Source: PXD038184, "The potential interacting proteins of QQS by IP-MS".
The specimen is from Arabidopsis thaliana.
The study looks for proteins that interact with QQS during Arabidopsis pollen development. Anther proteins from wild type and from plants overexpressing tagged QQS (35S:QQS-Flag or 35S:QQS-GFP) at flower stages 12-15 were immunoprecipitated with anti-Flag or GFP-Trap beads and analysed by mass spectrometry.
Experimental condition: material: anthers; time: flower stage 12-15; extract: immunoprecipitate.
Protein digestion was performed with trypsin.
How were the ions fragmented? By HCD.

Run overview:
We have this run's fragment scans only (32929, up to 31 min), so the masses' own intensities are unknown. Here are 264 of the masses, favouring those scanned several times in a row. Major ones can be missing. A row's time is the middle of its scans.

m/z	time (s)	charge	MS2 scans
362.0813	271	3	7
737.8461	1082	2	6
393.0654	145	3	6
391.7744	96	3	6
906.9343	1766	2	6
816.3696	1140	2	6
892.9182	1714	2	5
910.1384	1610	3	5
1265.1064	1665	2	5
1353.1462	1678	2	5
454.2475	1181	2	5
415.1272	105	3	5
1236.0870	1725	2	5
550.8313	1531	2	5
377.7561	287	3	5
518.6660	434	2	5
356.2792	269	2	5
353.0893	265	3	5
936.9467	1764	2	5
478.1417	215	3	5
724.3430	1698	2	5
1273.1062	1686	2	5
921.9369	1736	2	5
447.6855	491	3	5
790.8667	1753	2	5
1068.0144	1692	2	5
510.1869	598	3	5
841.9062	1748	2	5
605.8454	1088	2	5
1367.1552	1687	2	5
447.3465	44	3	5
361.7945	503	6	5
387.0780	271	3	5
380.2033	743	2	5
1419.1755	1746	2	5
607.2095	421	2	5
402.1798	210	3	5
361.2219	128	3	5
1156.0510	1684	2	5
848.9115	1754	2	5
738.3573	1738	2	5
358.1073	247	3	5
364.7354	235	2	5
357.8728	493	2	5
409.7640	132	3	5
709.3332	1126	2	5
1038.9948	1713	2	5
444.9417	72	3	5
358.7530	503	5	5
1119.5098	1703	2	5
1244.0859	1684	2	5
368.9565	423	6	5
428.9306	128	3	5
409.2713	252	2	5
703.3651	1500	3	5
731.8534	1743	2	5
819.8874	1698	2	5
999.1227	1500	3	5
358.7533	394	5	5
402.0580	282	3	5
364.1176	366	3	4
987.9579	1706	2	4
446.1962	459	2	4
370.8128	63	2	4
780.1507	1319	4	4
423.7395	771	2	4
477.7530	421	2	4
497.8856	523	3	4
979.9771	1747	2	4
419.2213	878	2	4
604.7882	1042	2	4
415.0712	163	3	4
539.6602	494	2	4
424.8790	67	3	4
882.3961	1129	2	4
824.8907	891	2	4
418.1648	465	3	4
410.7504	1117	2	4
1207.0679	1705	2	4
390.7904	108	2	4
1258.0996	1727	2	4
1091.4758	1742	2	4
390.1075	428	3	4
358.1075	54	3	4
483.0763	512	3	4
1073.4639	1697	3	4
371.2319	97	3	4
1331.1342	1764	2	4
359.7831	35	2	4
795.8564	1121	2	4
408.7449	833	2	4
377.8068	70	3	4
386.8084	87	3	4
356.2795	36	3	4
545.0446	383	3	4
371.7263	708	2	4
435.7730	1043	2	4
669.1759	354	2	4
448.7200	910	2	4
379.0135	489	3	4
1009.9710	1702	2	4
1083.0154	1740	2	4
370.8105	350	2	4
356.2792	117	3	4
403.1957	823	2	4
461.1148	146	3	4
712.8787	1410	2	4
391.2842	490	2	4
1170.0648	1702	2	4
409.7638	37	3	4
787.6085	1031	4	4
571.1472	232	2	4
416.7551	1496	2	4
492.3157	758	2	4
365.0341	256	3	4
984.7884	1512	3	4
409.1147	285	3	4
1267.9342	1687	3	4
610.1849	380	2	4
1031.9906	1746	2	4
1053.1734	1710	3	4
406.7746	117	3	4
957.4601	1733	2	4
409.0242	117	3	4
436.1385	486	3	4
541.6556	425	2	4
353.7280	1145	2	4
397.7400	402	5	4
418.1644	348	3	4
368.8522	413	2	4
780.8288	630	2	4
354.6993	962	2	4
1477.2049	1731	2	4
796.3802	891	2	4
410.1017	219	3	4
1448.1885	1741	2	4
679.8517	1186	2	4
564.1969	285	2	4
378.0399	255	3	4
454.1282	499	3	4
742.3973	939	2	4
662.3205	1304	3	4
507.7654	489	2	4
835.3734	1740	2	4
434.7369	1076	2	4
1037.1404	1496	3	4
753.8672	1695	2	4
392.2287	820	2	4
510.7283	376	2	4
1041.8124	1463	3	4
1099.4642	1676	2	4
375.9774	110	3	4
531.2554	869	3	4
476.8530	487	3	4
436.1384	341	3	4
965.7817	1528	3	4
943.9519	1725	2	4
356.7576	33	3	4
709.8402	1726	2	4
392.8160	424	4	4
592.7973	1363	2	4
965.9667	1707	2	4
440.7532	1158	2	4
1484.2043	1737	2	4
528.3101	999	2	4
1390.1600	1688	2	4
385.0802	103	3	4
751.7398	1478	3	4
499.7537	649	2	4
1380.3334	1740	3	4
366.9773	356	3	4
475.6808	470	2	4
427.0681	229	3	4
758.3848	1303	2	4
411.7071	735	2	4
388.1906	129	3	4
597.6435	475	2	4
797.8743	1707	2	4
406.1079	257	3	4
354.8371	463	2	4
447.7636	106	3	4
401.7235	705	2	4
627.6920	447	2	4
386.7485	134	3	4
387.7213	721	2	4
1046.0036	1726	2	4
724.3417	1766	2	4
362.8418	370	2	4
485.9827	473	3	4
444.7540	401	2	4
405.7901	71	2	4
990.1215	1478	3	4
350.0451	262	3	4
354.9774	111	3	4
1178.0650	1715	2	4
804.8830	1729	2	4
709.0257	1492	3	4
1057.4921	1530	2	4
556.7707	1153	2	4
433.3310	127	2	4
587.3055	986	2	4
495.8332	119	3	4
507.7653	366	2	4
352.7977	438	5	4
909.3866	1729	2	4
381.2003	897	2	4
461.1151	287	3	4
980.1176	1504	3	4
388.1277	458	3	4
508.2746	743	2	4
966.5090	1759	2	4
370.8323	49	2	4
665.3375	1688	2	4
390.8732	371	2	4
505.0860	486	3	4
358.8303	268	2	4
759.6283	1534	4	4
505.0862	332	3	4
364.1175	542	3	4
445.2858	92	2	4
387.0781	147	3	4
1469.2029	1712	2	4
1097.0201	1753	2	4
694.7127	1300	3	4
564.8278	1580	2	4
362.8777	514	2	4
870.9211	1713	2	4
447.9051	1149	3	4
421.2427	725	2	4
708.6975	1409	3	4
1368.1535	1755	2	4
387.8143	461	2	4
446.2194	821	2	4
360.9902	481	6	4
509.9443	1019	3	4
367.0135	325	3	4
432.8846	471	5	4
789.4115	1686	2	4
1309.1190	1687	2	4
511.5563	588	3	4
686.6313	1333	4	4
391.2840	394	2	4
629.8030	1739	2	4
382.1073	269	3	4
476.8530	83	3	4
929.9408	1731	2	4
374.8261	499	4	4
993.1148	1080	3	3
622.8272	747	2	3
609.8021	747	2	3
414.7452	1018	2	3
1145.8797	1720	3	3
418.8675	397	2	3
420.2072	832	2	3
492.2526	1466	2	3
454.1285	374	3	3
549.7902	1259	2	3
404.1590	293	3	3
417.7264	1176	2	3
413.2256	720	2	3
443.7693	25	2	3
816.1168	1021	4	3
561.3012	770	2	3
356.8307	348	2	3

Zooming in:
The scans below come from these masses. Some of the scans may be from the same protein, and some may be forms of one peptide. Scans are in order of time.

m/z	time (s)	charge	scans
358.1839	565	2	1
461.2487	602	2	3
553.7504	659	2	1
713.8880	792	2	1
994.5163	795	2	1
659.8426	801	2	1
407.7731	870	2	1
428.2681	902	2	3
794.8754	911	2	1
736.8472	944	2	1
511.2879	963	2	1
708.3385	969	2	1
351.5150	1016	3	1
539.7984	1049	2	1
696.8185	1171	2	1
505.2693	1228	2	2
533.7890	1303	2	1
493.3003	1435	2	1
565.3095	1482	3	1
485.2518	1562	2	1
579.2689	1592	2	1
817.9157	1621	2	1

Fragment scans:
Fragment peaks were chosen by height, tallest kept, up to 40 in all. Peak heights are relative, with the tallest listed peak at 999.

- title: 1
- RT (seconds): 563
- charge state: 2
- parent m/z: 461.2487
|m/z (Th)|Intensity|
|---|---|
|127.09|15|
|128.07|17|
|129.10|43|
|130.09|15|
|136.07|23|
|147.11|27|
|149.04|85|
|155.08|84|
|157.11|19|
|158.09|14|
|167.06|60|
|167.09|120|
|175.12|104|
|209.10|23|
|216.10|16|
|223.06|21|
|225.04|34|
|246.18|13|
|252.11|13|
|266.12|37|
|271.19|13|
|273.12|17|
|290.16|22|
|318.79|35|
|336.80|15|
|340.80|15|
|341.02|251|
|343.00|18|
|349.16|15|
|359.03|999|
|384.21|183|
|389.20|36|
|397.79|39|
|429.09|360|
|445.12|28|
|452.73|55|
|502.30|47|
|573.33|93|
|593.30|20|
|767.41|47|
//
Suggested sequence: no reliable match

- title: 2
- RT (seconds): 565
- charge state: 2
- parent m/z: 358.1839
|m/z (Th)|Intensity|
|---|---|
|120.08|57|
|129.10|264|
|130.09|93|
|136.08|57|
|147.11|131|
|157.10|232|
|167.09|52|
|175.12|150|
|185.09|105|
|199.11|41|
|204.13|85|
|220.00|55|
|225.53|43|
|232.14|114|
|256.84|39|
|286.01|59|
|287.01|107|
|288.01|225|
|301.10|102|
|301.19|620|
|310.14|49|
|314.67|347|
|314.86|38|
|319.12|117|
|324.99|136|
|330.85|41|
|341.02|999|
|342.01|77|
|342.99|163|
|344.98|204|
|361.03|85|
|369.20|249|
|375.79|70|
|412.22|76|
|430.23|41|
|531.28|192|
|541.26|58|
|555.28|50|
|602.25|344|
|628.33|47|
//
Suggested sequence: SPTEPGK, very strong
Protein: Mitochondrial phosphate carrier protein 3, mitochondrial (MPT3, Q9FMU6) (or a close relative)
Peak annotations: {"y1-H2O": 129.10, "y1-NH3": 130.09, "y1": 147.11, "a2": 157.10, "b2": 185.09, "y2": 204.13, "y3": 301.19, "y6++": 314.67, "y4-H2O": 412.22, "y4": 430.23, "y5": 531.28, "y6": 628.33}

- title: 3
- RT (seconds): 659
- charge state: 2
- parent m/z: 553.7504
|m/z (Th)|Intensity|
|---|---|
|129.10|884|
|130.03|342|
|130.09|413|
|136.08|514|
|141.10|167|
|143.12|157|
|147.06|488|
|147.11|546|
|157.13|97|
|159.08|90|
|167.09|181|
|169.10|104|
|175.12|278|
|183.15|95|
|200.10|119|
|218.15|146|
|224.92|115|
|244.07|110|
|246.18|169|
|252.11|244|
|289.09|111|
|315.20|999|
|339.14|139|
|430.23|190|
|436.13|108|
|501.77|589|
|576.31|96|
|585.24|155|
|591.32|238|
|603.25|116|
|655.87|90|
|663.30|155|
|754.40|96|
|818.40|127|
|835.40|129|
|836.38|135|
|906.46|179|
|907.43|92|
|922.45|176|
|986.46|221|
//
Suggested sequence: C(+71.04)NM(+15.99)QIDPAK, moderate
Protein: Mitochondrial phosphate carrier protein 3, mitochondrial (MPT3, Q9FMU6), if the peptide is right
Peak annotations: {"y1-H2O": 129.10, "y1-NH3": 130.09, "a1": 147.06, "y1": 147.11, "y2": 218.15, "b2": 289.09, "y3": 315.20, "y4": 430.23, "b3": 436.13, "y7-CH4SO": 754.40, "y7": 818.40}

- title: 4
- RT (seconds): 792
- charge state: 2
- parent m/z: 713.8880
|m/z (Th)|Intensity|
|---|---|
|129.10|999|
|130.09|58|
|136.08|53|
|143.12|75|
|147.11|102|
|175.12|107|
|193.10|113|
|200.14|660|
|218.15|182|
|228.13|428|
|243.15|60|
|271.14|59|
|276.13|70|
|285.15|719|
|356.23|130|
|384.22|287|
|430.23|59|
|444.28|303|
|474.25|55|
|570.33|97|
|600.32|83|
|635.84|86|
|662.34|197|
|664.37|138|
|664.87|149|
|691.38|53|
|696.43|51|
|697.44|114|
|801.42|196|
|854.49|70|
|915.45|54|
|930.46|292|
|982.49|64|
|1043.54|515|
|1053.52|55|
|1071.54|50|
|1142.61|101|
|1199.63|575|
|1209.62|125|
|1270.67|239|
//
Suggested sequence: (+57.02)-VAGVLETNRPDAK, strong
Protein: 26S proteasome non-ATPase regulatory subunit 6 homolog (RPN7, Q93Y35)
Peak annotations: {"a1": 129.10, "y1-NH3": 130.09, "y1": 147.11, "a2": 200.14, "y2": 218.15, "b2": 228.13, "b3": 285.15, "a4": 356.23, "b4": 384.22, "y4": 430.23, "y11++": 600.32, "y12++": 635.84, "y7": 801.42, "y8": 930.46, "y9": 1043.54, "y10": 1142.61, "y11": 1199.63, "b11": 1209.62, "y12": 1270.67}

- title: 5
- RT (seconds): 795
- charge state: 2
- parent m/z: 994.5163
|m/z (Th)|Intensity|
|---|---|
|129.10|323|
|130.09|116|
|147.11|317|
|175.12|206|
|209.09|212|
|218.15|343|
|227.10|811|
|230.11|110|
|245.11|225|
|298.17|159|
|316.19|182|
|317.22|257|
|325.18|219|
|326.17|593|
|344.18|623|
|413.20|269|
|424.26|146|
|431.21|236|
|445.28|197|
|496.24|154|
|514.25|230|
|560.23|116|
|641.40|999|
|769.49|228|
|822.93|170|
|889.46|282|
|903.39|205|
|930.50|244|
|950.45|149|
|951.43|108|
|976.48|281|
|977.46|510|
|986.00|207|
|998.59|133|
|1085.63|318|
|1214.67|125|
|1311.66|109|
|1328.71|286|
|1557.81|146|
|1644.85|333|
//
Suggested sequence: (+42.01)-TTVSTQNESTQKPVQVAK, very strong
Protein: DIS3-like exonuclease 2 (AT9943_LOCUS5762, A0A7G2E6X0)
Peak annotations: {"y1-H2O": 129.10, "y1-NH3": 130.09, "y1": 147.11, "y2": 218.15, "b2-H2O": 227.10, "internal TQ": 230.11, "b2": 245.11, "a3": 316.19, "y3": 317.22, "internal PVQ": 325.18, "b3-H2O": 326.17, "b3": 344.18, "b4-H2O": 413.20, "internal PVQV": 424.26, "b4": 431.21, "y4": 445.28, "b5-H2O": 514.25, "y6": 641.40, "y7": 769.49, "y15++": 822.93, "b8": 903.39, "p-NH3++": 986.00, "y9": 998.59, "y10": 1085.63, "y11": 1214.67, "y12": 1328.71, "y14": 1557.81, "y15": 1644.85}

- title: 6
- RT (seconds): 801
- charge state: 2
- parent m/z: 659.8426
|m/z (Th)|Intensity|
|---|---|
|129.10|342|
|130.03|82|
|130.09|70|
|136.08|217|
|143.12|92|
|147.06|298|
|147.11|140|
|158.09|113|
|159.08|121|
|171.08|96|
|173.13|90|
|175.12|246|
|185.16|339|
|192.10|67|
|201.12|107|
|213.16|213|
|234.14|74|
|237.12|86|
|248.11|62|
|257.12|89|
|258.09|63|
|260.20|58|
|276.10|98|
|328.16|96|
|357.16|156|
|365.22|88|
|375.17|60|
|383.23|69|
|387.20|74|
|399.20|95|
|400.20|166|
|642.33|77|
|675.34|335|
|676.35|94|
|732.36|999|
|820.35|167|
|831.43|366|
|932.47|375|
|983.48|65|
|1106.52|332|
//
Suggested sequence: IVC(+71.04)TVGPSTNTR, strong
Protein: Plastidial pyruvate kinase 2 (PKP2, Q9FLW9)
Peak annotations: {"y1-NH3": 158.09, "internal TV-CO": 173.13, "y1": 175.12, "a2": 185.16, "internal TV": 201.12, "b2": 213.16, "internal C(+71.04)T-CO": 248.11, "internal C(+71.04)T-H2O": 258.09, "internal C(+71.04)T": 276.10, "internal VC(+71.04)T-H2O": 357.16, "internal VC(+71.04)T": 375.17, "b3": 387.20, "y6": 675.34, "y7": 732.36, "y8": 831.43, "y9": 932.47, "y10": 1106.52}

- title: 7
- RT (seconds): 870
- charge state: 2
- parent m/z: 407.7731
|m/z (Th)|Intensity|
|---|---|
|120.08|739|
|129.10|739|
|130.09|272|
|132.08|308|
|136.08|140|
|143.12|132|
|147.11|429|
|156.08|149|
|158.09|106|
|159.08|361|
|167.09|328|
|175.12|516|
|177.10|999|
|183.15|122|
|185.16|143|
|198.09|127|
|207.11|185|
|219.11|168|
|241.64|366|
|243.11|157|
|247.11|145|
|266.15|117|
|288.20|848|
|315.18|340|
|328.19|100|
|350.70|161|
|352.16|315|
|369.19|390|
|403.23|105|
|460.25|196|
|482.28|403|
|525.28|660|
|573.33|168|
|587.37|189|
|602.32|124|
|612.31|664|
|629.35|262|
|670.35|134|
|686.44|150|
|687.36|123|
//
Suggested sequence: KVIDLVK, moderate or KVVDILK, very weak
More than one sequence is compatible with the scan.
Protein: Plastidial pyruvate kinase 2 (PKP2, Q9FLW9), if the peptide is right
Peak annotations (best match): {"y1-H2O": 129.10, "y1-NH3": 130.09, "y1": 147.11, "y5": 587.37, "y6": 686.44}

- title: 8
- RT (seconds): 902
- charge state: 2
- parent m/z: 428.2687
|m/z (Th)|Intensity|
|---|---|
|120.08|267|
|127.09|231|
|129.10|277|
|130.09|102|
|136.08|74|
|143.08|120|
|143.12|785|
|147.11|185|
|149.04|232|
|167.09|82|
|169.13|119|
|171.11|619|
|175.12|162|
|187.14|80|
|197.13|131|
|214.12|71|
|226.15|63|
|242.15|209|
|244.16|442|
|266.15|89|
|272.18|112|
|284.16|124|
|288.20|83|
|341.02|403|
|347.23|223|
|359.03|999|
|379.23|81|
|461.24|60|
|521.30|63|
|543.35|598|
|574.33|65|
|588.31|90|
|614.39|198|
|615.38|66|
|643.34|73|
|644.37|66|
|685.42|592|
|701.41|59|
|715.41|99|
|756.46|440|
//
Suggested sequence: VAAAPVSIK, very strong
Protein: Dihydrolipoyllysine-residue acetyltransferase component 5 of pyruvate dehydrogenase complex, chloroplastic (EMB3003, Q9C8P0)
Peak annotations: {"y1-H2O": 129.10, "y1-NH3": 130.09, "internal AA": 143.08, "a2": 143.12, "y1": 147.11, "internal PV-CO": 169.13, "b2": 171.11, "internal PV": 197.13, "internal AAA": 214.12, "b3": 242.15, "internal PVS-H2O": 266.15, "y5++": 272.18, "internal PVS": 284.16, "y3": 347.23, "y5": 543.35, "y6": 614.39, "y7": 685.42, "y8": 756.46}

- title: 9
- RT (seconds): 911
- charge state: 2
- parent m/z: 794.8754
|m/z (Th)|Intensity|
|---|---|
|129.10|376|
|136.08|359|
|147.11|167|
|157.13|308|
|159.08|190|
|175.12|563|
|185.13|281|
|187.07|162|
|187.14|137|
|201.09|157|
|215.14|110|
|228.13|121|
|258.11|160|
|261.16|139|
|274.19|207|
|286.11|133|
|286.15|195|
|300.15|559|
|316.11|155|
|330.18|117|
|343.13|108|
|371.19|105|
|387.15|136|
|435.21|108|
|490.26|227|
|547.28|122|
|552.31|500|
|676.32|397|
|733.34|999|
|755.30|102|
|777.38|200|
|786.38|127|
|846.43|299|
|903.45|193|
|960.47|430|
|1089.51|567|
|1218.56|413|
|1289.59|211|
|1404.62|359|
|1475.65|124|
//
Suggested sequence: IADAEENLGESE(+57.02)VR, weak or IADAEENLGE(+57.02)SEVR, very weak
The fragments leave the site open.
Protein: 26S proteasome non-ATPase regulatory subunit 6 homolog (RPN7, Q93Y35), if the peptide is right
Peak annotations (best match): {"a2": 157.13, "internal AD-CO": 159.08, "y1": 175.12, "b2": 185.13, "internal AD": 187.07, "internal AE": 201.09, "internal NL": 228.13, "internal ADA": 258.11, "y2": 274.19, "b3": 300.15, "internal DAE": 316.11, "b4": 371.19, "y4": 547.28, "y5": 676.32, "y6": 733.34, "y7": 846.43, "y8": 960.47, "y9": 1089.51, "y10": 1218.56, "y11": 1289.59, "y12": 1404.62, "y13": 1475.65}

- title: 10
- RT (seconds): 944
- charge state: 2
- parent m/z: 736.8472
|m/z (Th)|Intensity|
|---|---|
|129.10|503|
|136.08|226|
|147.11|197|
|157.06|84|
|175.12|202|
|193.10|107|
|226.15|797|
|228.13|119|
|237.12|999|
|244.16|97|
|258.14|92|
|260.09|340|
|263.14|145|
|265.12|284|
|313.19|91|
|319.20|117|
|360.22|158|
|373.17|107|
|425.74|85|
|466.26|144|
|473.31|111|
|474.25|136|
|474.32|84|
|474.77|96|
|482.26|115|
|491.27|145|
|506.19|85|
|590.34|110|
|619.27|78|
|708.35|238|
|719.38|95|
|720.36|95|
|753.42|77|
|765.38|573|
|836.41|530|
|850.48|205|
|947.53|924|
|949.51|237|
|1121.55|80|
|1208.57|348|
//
Suggested sequence: TYSD(+57.02)LAGPEYTAK, moderate
Protein: Mitochondrial phosphate carrier protein 3, mitochondrial (MPT3, Q9FMU6), if the peptide is right
Peak annotations: {"y1-H2O": 129.10, "imm Y": 136.08, "y1": 147.11, "a2": 237.12, "internal SD(+57.02)": 260.09, "b2": 265.12, "y3": 319.20, "internal SD(+57.02)L": 373.17, "y4": 482.26, "b4-H2O": 506.19, "b5-H2O": 619.27, "y6": 708.35, "y7": 765.38, "y8": 836.41, "y10": 1121.55, "y11": 1208.57}

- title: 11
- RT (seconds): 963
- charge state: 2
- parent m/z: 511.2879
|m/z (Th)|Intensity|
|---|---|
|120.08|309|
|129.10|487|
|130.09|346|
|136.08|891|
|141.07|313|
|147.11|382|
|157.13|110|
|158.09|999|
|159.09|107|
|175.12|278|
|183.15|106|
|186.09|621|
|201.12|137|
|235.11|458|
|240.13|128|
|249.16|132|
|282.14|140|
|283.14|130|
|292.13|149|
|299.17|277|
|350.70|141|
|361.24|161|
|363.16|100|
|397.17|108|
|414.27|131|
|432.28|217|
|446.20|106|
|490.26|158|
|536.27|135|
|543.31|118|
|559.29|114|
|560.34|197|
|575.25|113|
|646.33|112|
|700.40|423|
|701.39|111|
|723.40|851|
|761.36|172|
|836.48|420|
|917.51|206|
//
Suggested sequence: NALYQATIK, very strong
Protein: 26S proteasome non-ATPase regulatory subunit 6 homolog (RPN7, Q93Y35)
Peak annotations: {"y1-H2O": 129.10, "y1-NH3": 130.09, "imm Y": 136.08, "y1": 147.11, "a2": 158.09, "b2": 186.09, "b3-NH3": 282.14, "internal YQ": 292.13, "b3": 299.17, "y3": 361.24, "internal YQA": 363.16, "y4-H2O": 414.27, "y4": 432.28, "y5-NH3": 543.31, "y5": 560.34, "y6": 723.40, "y7": 836.48}

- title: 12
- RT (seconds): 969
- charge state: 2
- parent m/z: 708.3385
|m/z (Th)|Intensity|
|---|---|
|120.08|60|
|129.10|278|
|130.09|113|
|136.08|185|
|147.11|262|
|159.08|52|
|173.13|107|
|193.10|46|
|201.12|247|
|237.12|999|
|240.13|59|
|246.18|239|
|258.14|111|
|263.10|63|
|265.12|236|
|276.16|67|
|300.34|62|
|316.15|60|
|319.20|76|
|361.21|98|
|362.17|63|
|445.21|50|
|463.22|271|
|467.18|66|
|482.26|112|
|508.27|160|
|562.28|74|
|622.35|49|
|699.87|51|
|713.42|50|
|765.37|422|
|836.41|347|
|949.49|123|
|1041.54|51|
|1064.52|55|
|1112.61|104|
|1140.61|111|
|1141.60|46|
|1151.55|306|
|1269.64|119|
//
Suggested sequence: TYSDLAGPEYTAK, very strong
Protein: Mitochondrial phosphate carrier protein 3, mitochondrial (MPT3, Q9FMU6)
Peak annotations: {"y1-H2O": 129.10, "y1-NH3": 130.09, "imm Y": 136.08, "y1": 147.11, "y2-NH3": 201.12, "a2": 237.12, "b2": 265.12, "internal SDL": 316.15, "y3": 319.20, "b4": 467.18, "y4": 482.26, "y7": 765.37, "y8": 836.41, "y9": 949.49, "y10": 1064.52, "y11": 1151.55}

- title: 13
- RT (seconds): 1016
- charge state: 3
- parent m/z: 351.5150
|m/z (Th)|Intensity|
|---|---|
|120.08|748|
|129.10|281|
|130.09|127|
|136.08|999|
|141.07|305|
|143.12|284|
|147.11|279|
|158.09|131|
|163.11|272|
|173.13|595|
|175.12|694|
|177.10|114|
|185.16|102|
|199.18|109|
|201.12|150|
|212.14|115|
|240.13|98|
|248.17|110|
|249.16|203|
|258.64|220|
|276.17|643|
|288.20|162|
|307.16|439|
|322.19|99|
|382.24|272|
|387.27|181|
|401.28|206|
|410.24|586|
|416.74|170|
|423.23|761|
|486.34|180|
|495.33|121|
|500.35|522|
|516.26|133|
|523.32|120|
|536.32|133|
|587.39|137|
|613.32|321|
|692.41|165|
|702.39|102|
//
Suggested sequence: YLYPH(+57.02)FR, strong
Protein: 26S proteasome non-ATPase regulatory subunit 6 homolog (RPN7, Q93Y35)
Peak annotations: {"imm F": 120.08, "imm Y": 136.08, "y1-NH3": 158.09, "y1": 175.12, "a2": 249.16, "y3++": 258.64, "y4++": 307.16, "y2": 322.19, "y3": 516.26, "y4": 613.32}

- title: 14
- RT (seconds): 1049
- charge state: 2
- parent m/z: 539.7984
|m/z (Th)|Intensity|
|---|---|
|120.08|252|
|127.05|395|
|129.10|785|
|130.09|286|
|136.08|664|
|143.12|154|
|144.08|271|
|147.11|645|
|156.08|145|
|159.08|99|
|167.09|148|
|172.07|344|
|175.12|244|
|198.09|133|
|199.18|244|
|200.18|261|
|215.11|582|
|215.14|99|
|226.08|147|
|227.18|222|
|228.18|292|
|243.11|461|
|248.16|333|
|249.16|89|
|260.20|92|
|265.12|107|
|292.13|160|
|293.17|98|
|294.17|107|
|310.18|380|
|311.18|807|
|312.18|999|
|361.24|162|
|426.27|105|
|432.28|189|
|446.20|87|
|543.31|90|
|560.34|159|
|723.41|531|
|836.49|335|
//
Against scan 11, the neutral mass is about 57.02 Da heavier. Recurring here: scan 11's y1, y3, y4, y5, y6 and y7. Moved by the same mass: that scan's b2 to 243.11.
Suggested sequence: (+57.02)-NALYQATIK, strong
Protein: 26S proteasome non-ATPase regulatory subunit 6 homolog (RPN7, Q93Y35)
Peak annotations: {"y1-H2O": 129.10, "y1-NH3": 130.09, "imm Y": 136.08, "a1": 144.08, "y1": 147.11, "b1": 172.07, "a2": 215.11, "internal TI": 215.14, "b2-NH3": 226.08, "b2": 243.11, "y2": 260.20, "internal YQ": 292.13, "y3": 361.24, "y4": 432.28, "y5-NH3": 543.31, "y5": 560.34, "y6": 723.41, "y7": 836.49}

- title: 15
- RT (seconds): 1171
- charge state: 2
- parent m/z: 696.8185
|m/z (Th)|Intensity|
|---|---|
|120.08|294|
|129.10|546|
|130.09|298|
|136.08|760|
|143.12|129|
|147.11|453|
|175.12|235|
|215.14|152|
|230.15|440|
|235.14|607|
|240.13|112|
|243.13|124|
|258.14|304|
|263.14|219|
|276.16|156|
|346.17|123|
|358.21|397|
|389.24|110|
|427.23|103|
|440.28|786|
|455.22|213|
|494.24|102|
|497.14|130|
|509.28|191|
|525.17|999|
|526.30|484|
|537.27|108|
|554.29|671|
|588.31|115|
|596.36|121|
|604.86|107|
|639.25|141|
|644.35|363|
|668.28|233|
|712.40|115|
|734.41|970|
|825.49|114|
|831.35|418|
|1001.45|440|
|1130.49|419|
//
Suggested sequence: VYEGLYC(+71.04)MSTR, strong
Protein: 26S proteasome non-ATPase regulatory subunit 6 homolog (RPN7, Q93Y35)
Peak annotations: {"imm Y": 136.08, "y1": 175.12, "a2": 235.14, "b2": 263.14, "y3-NH3": 346.17, "y4": 494.24, "y5": 668.28, "y6": 831.35, "y8": 1001.45, "y9": 1130.49}

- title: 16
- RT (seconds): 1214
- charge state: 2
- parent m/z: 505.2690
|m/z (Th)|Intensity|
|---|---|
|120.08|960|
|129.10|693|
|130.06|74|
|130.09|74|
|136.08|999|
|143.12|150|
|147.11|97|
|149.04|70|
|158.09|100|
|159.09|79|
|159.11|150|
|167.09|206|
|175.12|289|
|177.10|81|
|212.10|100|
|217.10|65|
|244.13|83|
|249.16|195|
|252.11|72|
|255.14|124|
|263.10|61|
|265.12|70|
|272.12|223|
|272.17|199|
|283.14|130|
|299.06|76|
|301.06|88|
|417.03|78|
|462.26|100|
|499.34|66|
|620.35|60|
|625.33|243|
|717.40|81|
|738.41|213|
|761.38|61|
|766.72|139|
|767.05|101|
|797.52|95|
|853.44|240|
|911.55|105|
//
Suggested sequence: (+57.02)-VDIYSLSR, strong
Protein: Dihydrolipoyllysine-residue acetyltransferase component 5 of pyruvate dehydrogenase complex, chloroplastic (EMB3003, Q9C8P0)
Peak annotations: {"a1": 129.10, "imm Y": 136.08, "y1-NH3": 158.09, "y1": 175.12, "a2": 244.13, "b2": 272.12, "y4": 462.26, "y5": 625.33, "y6": 738.41, "y7": 853.44}

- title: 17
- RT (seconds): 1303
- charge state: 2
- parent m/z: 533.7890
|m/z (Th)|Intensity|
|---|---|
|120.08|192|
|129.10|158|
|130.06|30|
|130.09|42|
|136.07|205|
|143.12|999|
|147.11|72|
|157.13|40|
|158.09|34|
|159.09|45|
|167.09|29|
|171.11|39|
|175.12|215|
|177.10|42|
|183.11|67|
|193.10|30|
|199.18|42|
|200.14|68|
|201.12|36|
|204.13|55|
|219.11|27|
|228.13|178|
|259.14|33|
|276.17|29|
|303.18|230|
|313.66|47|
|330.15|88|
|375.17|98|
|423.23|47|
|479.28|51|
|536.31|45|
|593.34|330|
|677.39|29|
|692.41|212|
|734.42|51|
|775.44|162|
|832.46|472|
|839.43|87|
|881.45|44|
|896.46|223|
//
Suggested sequence: (+57.02)-IGM(+15.99)VGLFTR, strong
Protein: Mitochondrial phosphate carrier protein 3, mitochondrial (MPT3, Q9FMU6)
Peak annotations: {"imm F": 120.08, "a1": 143.12, "y1-NH3": 158.09, "b1": 171.11, "y1": 175.12, "a2": 200.14, "b2": 228.13, "y2-NH3": 259.14, "y2": 276.17, "b3": 375.17, "y3": 423.23, "y4": 536.31, "y5": 593.34, "y6": 692.41, "y7-CH4SO": 775.44, "y8-CH4SO": 832.46, "y7": 839.43, "y8": 896.46}

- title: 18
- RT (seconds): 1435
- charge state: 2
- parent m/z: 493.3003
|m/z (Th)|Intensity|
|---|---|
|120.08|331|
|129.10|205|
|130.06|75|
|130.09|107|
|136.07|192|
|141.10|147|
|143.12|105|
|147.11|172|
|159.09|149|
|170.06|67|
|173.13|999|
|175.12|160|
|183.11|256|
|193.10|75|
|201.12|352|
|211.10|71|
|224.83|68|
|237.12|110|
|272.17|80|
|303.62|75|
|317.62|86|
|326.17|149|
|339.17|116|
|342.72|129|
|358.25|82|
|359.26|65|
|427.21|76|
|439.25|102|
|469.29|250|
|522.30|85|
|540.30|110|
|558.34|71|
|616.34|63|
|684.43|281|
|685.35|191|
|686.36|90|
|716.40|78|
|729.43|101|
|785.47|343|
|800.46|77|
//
Suggested sequence: TVTPLDLVK, very strong
Protein: Mitochondrial phosphate carrier protein 3, mitochondrial (MPT3, Q9FMU6)
Peak annotations: {"y1-H2O": 129.10, "y1-NH3": 130.09, "y1": 147.11, "a2": 173.13, "b2-H2O": 183.11, "b2": 201.12, "internal PLD": 326.17, "y6++": 342.72, "y3": 359.26, "internal TPLD": 427.21, "internal PLDL": 439.25, "y6": 684.43, "y7": 785.47}

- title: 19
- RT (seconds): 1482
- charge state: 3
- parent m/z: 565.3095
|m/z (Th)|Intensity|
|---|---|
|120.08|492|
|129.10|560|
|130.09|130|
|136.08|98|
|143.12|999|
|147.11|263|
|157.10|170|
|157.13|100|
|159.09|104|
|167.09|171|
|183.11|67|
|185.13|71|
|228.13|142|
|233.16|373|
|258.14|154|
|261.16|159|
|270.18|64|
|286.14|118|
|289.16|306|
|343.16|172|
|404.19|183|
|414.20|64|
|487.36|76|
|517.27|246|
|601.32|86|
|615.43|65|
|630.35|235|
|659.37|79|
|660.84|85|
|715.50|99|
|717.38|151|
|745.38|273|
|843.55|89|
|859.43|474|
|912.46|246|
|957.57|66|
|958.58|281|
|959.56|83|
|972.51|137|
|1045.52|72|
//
Suggested sequence: LFLLTH(+57.02)PDVPDIEK, weak
Protein: 26S proteasome non-ATPase regulatory subunit 6 homolog (RPN7, Q93Y35), if the peptide is right
Peak annotations: {"imm F": 120.08, "y1-H2O": 129.10, "y1-NH3": 130.09, "y1": 147.11, "a2": 233.16, "y2-H2O": 258.14, "b2": 261.16, "y5": 601.32, "y11++": 660.84, "y12++": 717.38, "y8": 912.46}

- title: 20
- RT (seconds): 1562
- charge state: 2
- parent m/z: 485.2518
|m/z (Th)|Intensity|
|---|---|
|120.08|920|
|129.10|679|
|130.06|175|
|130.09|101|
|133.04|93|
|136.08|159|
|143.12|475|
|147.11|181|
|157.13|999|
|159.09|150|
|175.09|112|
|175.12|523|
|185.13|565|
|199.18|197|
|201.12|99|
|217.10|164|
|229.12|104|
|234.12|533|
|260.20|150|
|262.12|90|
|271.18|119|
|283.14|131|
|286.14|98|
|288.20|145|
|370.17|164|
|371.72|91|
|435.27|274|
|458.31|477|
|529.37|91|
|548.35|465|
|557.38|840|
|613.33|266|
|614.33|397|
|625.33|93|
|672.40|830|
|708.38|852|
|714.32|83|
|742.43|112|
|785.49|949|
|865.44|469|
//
Suggested sequence: NFC(+57.02)LFLR, very strong
Protein: Protein RISC-INTERACTING CLEARING 3'-5' EXORIBONUCLEASE 1 (RICE1, Q9SF21)
Peak annotations: {"imm F": 120.08, "imm C(cam)": 133.04, "y1": 175.12, "a2": 234.12, "b2": 262.12, "y2-NH3": 271.18, "y2": 288.20, "y3": 435.27, "y4": 548.35, "y5": 708.38}

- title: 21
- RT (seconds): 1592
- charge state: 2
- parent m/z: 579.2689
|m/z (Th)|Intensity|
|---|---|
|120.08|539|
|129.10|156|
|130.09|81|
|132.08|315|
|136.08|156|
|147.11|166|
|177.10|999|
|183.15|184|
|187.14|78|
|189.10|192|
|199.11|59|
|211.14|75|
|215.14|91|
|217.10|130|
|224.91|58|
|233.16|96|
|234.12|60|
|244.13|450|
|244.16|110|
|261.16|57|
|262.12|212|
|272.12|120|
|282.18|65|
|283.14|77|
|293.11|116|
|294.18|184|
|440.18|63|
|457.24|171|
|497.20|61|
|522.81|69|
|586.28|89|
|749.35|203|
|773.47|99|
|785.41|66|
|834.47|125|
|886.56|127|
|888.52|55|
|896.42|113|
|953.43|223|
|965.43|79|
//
Suggested sequence: (+57.02)-FGFYEYFK, strong
Protein: Mitochondrial phosphate carrier protein 3, mitochondrial (MPT3, Q9FMU6)
Peak annotations: {"imm F": 120.08, "y1-H2O": 129.10, "y1-NH3": 130.09, "imm Y": 136.08, "y1": 147.11, "a1": 177.10, "a2": 234.12, "b2": 262.12, "internal YE": 293.11, "y2": 294.18, "internal FYE": 440.18, "y3": 457.24, "internal GFYE": 497.20, "y4": 586.28, "y5": 749.35, "y6": 896.42, "y7": 953.43}

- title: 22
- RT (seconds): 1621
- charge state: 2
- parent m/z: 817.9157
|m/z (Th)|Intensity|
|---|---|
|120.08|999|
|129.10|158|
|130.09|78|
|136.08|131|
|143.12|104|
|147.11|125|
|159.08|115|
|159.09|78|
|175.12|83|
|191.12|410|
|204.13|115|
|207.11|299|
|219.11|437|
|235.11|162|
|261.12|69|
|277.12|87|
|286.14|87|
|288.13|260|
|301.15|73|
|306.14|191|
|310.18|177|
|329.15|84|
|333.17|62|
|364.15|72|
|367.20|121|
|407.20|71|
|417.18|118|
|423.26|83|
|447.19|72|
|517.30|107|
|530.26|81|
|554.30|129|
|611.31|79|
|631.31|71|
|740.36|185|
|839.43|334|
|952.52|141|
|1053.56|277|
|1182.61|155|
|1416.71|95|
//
Suggested sequence: FASFETIVE(+57.02)MIYK, weak
Protein: Mitochondrial phosphate carrier protein 3, mitochondrial (MPT3, Q9FMU6), if the peptide is right
Peak annotations: {"imm F": 120.08, "y1-H2O": 129.10, "y1-NH3": 130.09, "imm Y": 136.08, "y1": 147.11, "internal AS": 159.08, "a2": 191.12, "internal SF-CO": 207.11, "b2": 219.11, "internal SF": 235.11, "internal FE": 277.12, "internal VE(+57.02)": 286.14, "b3-H2O": 288.13, "b3": 306.14, "y2": 310.18, "internal SFE": 364.15, "internal VE(+57.02)M": 417.18, "y3": 423.26, "y4": 554.30, "y5": 740.36, "y6": 839.43, "y7": 952.52, "y8": 1053.56, "y9": 1182.61, "y11": 1416.71}

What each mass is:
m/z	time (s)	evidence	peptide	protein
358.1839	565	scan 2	SPTEPGK	MPT3 (or a close relative)
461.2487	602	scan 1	not assigned	-
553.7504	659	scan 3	C(+71.04)NM(+15.99)QIDPAK (uncertain)	MPT3, if the peptide is right
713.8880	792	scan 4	(+57.02)-VAGVLETNRPDAK	RPN7
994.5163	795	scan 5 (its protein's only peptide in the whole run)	(+42.01)-TTVSTQNESTQKPVQVAK	DIS3-like exonuclease 2 (A0A7G2E6X0) (rests on one peptide)
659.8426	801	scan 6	IVC(+71.04)TVGPSTNTR	PKP2
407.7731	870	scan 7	KVIDLVK (uncertain)	PKP2, if the peptide is right
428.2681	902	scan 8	VAAAPVSIK	EMB3003
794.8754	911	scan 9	IADAEENLGESE(+57.02)VR (only a guess)	RPN7, if the peptide is right
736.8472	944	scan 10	TYSD(+57.02)LAGPEYTAK (uncertain)	MPT3, if the peptide is right
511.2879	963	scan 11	NALYQATIK	RPN7
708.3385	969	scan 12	TYSDLAGPEYTAK	MPT3
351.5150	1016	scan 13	YLYPH(+57.02)FR	RPN7
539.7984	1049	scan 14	(+57.02)-NALYQATIK	RPN7
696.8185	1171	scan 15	VYEGLYC(+71.04)MSTR	RPN7
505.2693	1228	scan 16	(+57.02)-VDIYSLSR	EMB3003
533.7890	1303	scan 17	(+57.02)-IGM(+15.99)VGLFTR	MPT3
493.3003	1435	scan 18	TVTPLDLVK	MPT3
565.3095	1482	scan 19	LFLLTH(+57.02)PDVPDIEK (only a guess)	RPN7, if the peptide is right
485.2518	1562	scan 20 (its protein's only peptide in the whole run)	NFC(+57.02)LFLR	RICE1 (rests on one peptide)
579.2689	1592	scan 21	(+57.02)-FGFYEYFK	MPT3
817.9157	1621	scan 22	FASFETIVE(+57.02)MIYK (only a guess)	MPT3, if the peptide is right

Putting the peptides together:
- Scans 2, 12, 17, 18 and 21: 5 peptides of Mitochondrial phosphate carrier protein 3, mitochondrial (MPT3, Q9FMU6). These scans cover residues 62-68, 95-103, 151-158, 160-172 and 319-327 of its 375 residues. 1 of the peptides could also come from a close relative. Scans 3, 10 and 22 may belong here too.
- Scans 4, 11, 13, 14 and 15: 4 peptides of 26S proteasome non-ATPase regulatory subunit 6 homolog (RPN7, Q93Y35). These scans cover residues 180-190, 285-291 and 348-369 of its 387 residues. Scans 9 and 19 may belong here too.
- Scans 8 and 16: 2 peptides of Dihydrolipoyllysine-residue acetyltransferase component 5 of pyruvate dehydrogenase complex, chloroplastic (EMB3003, Q9C8P0). These scans cover residues 158-166 and 351-358 of its 465 residues.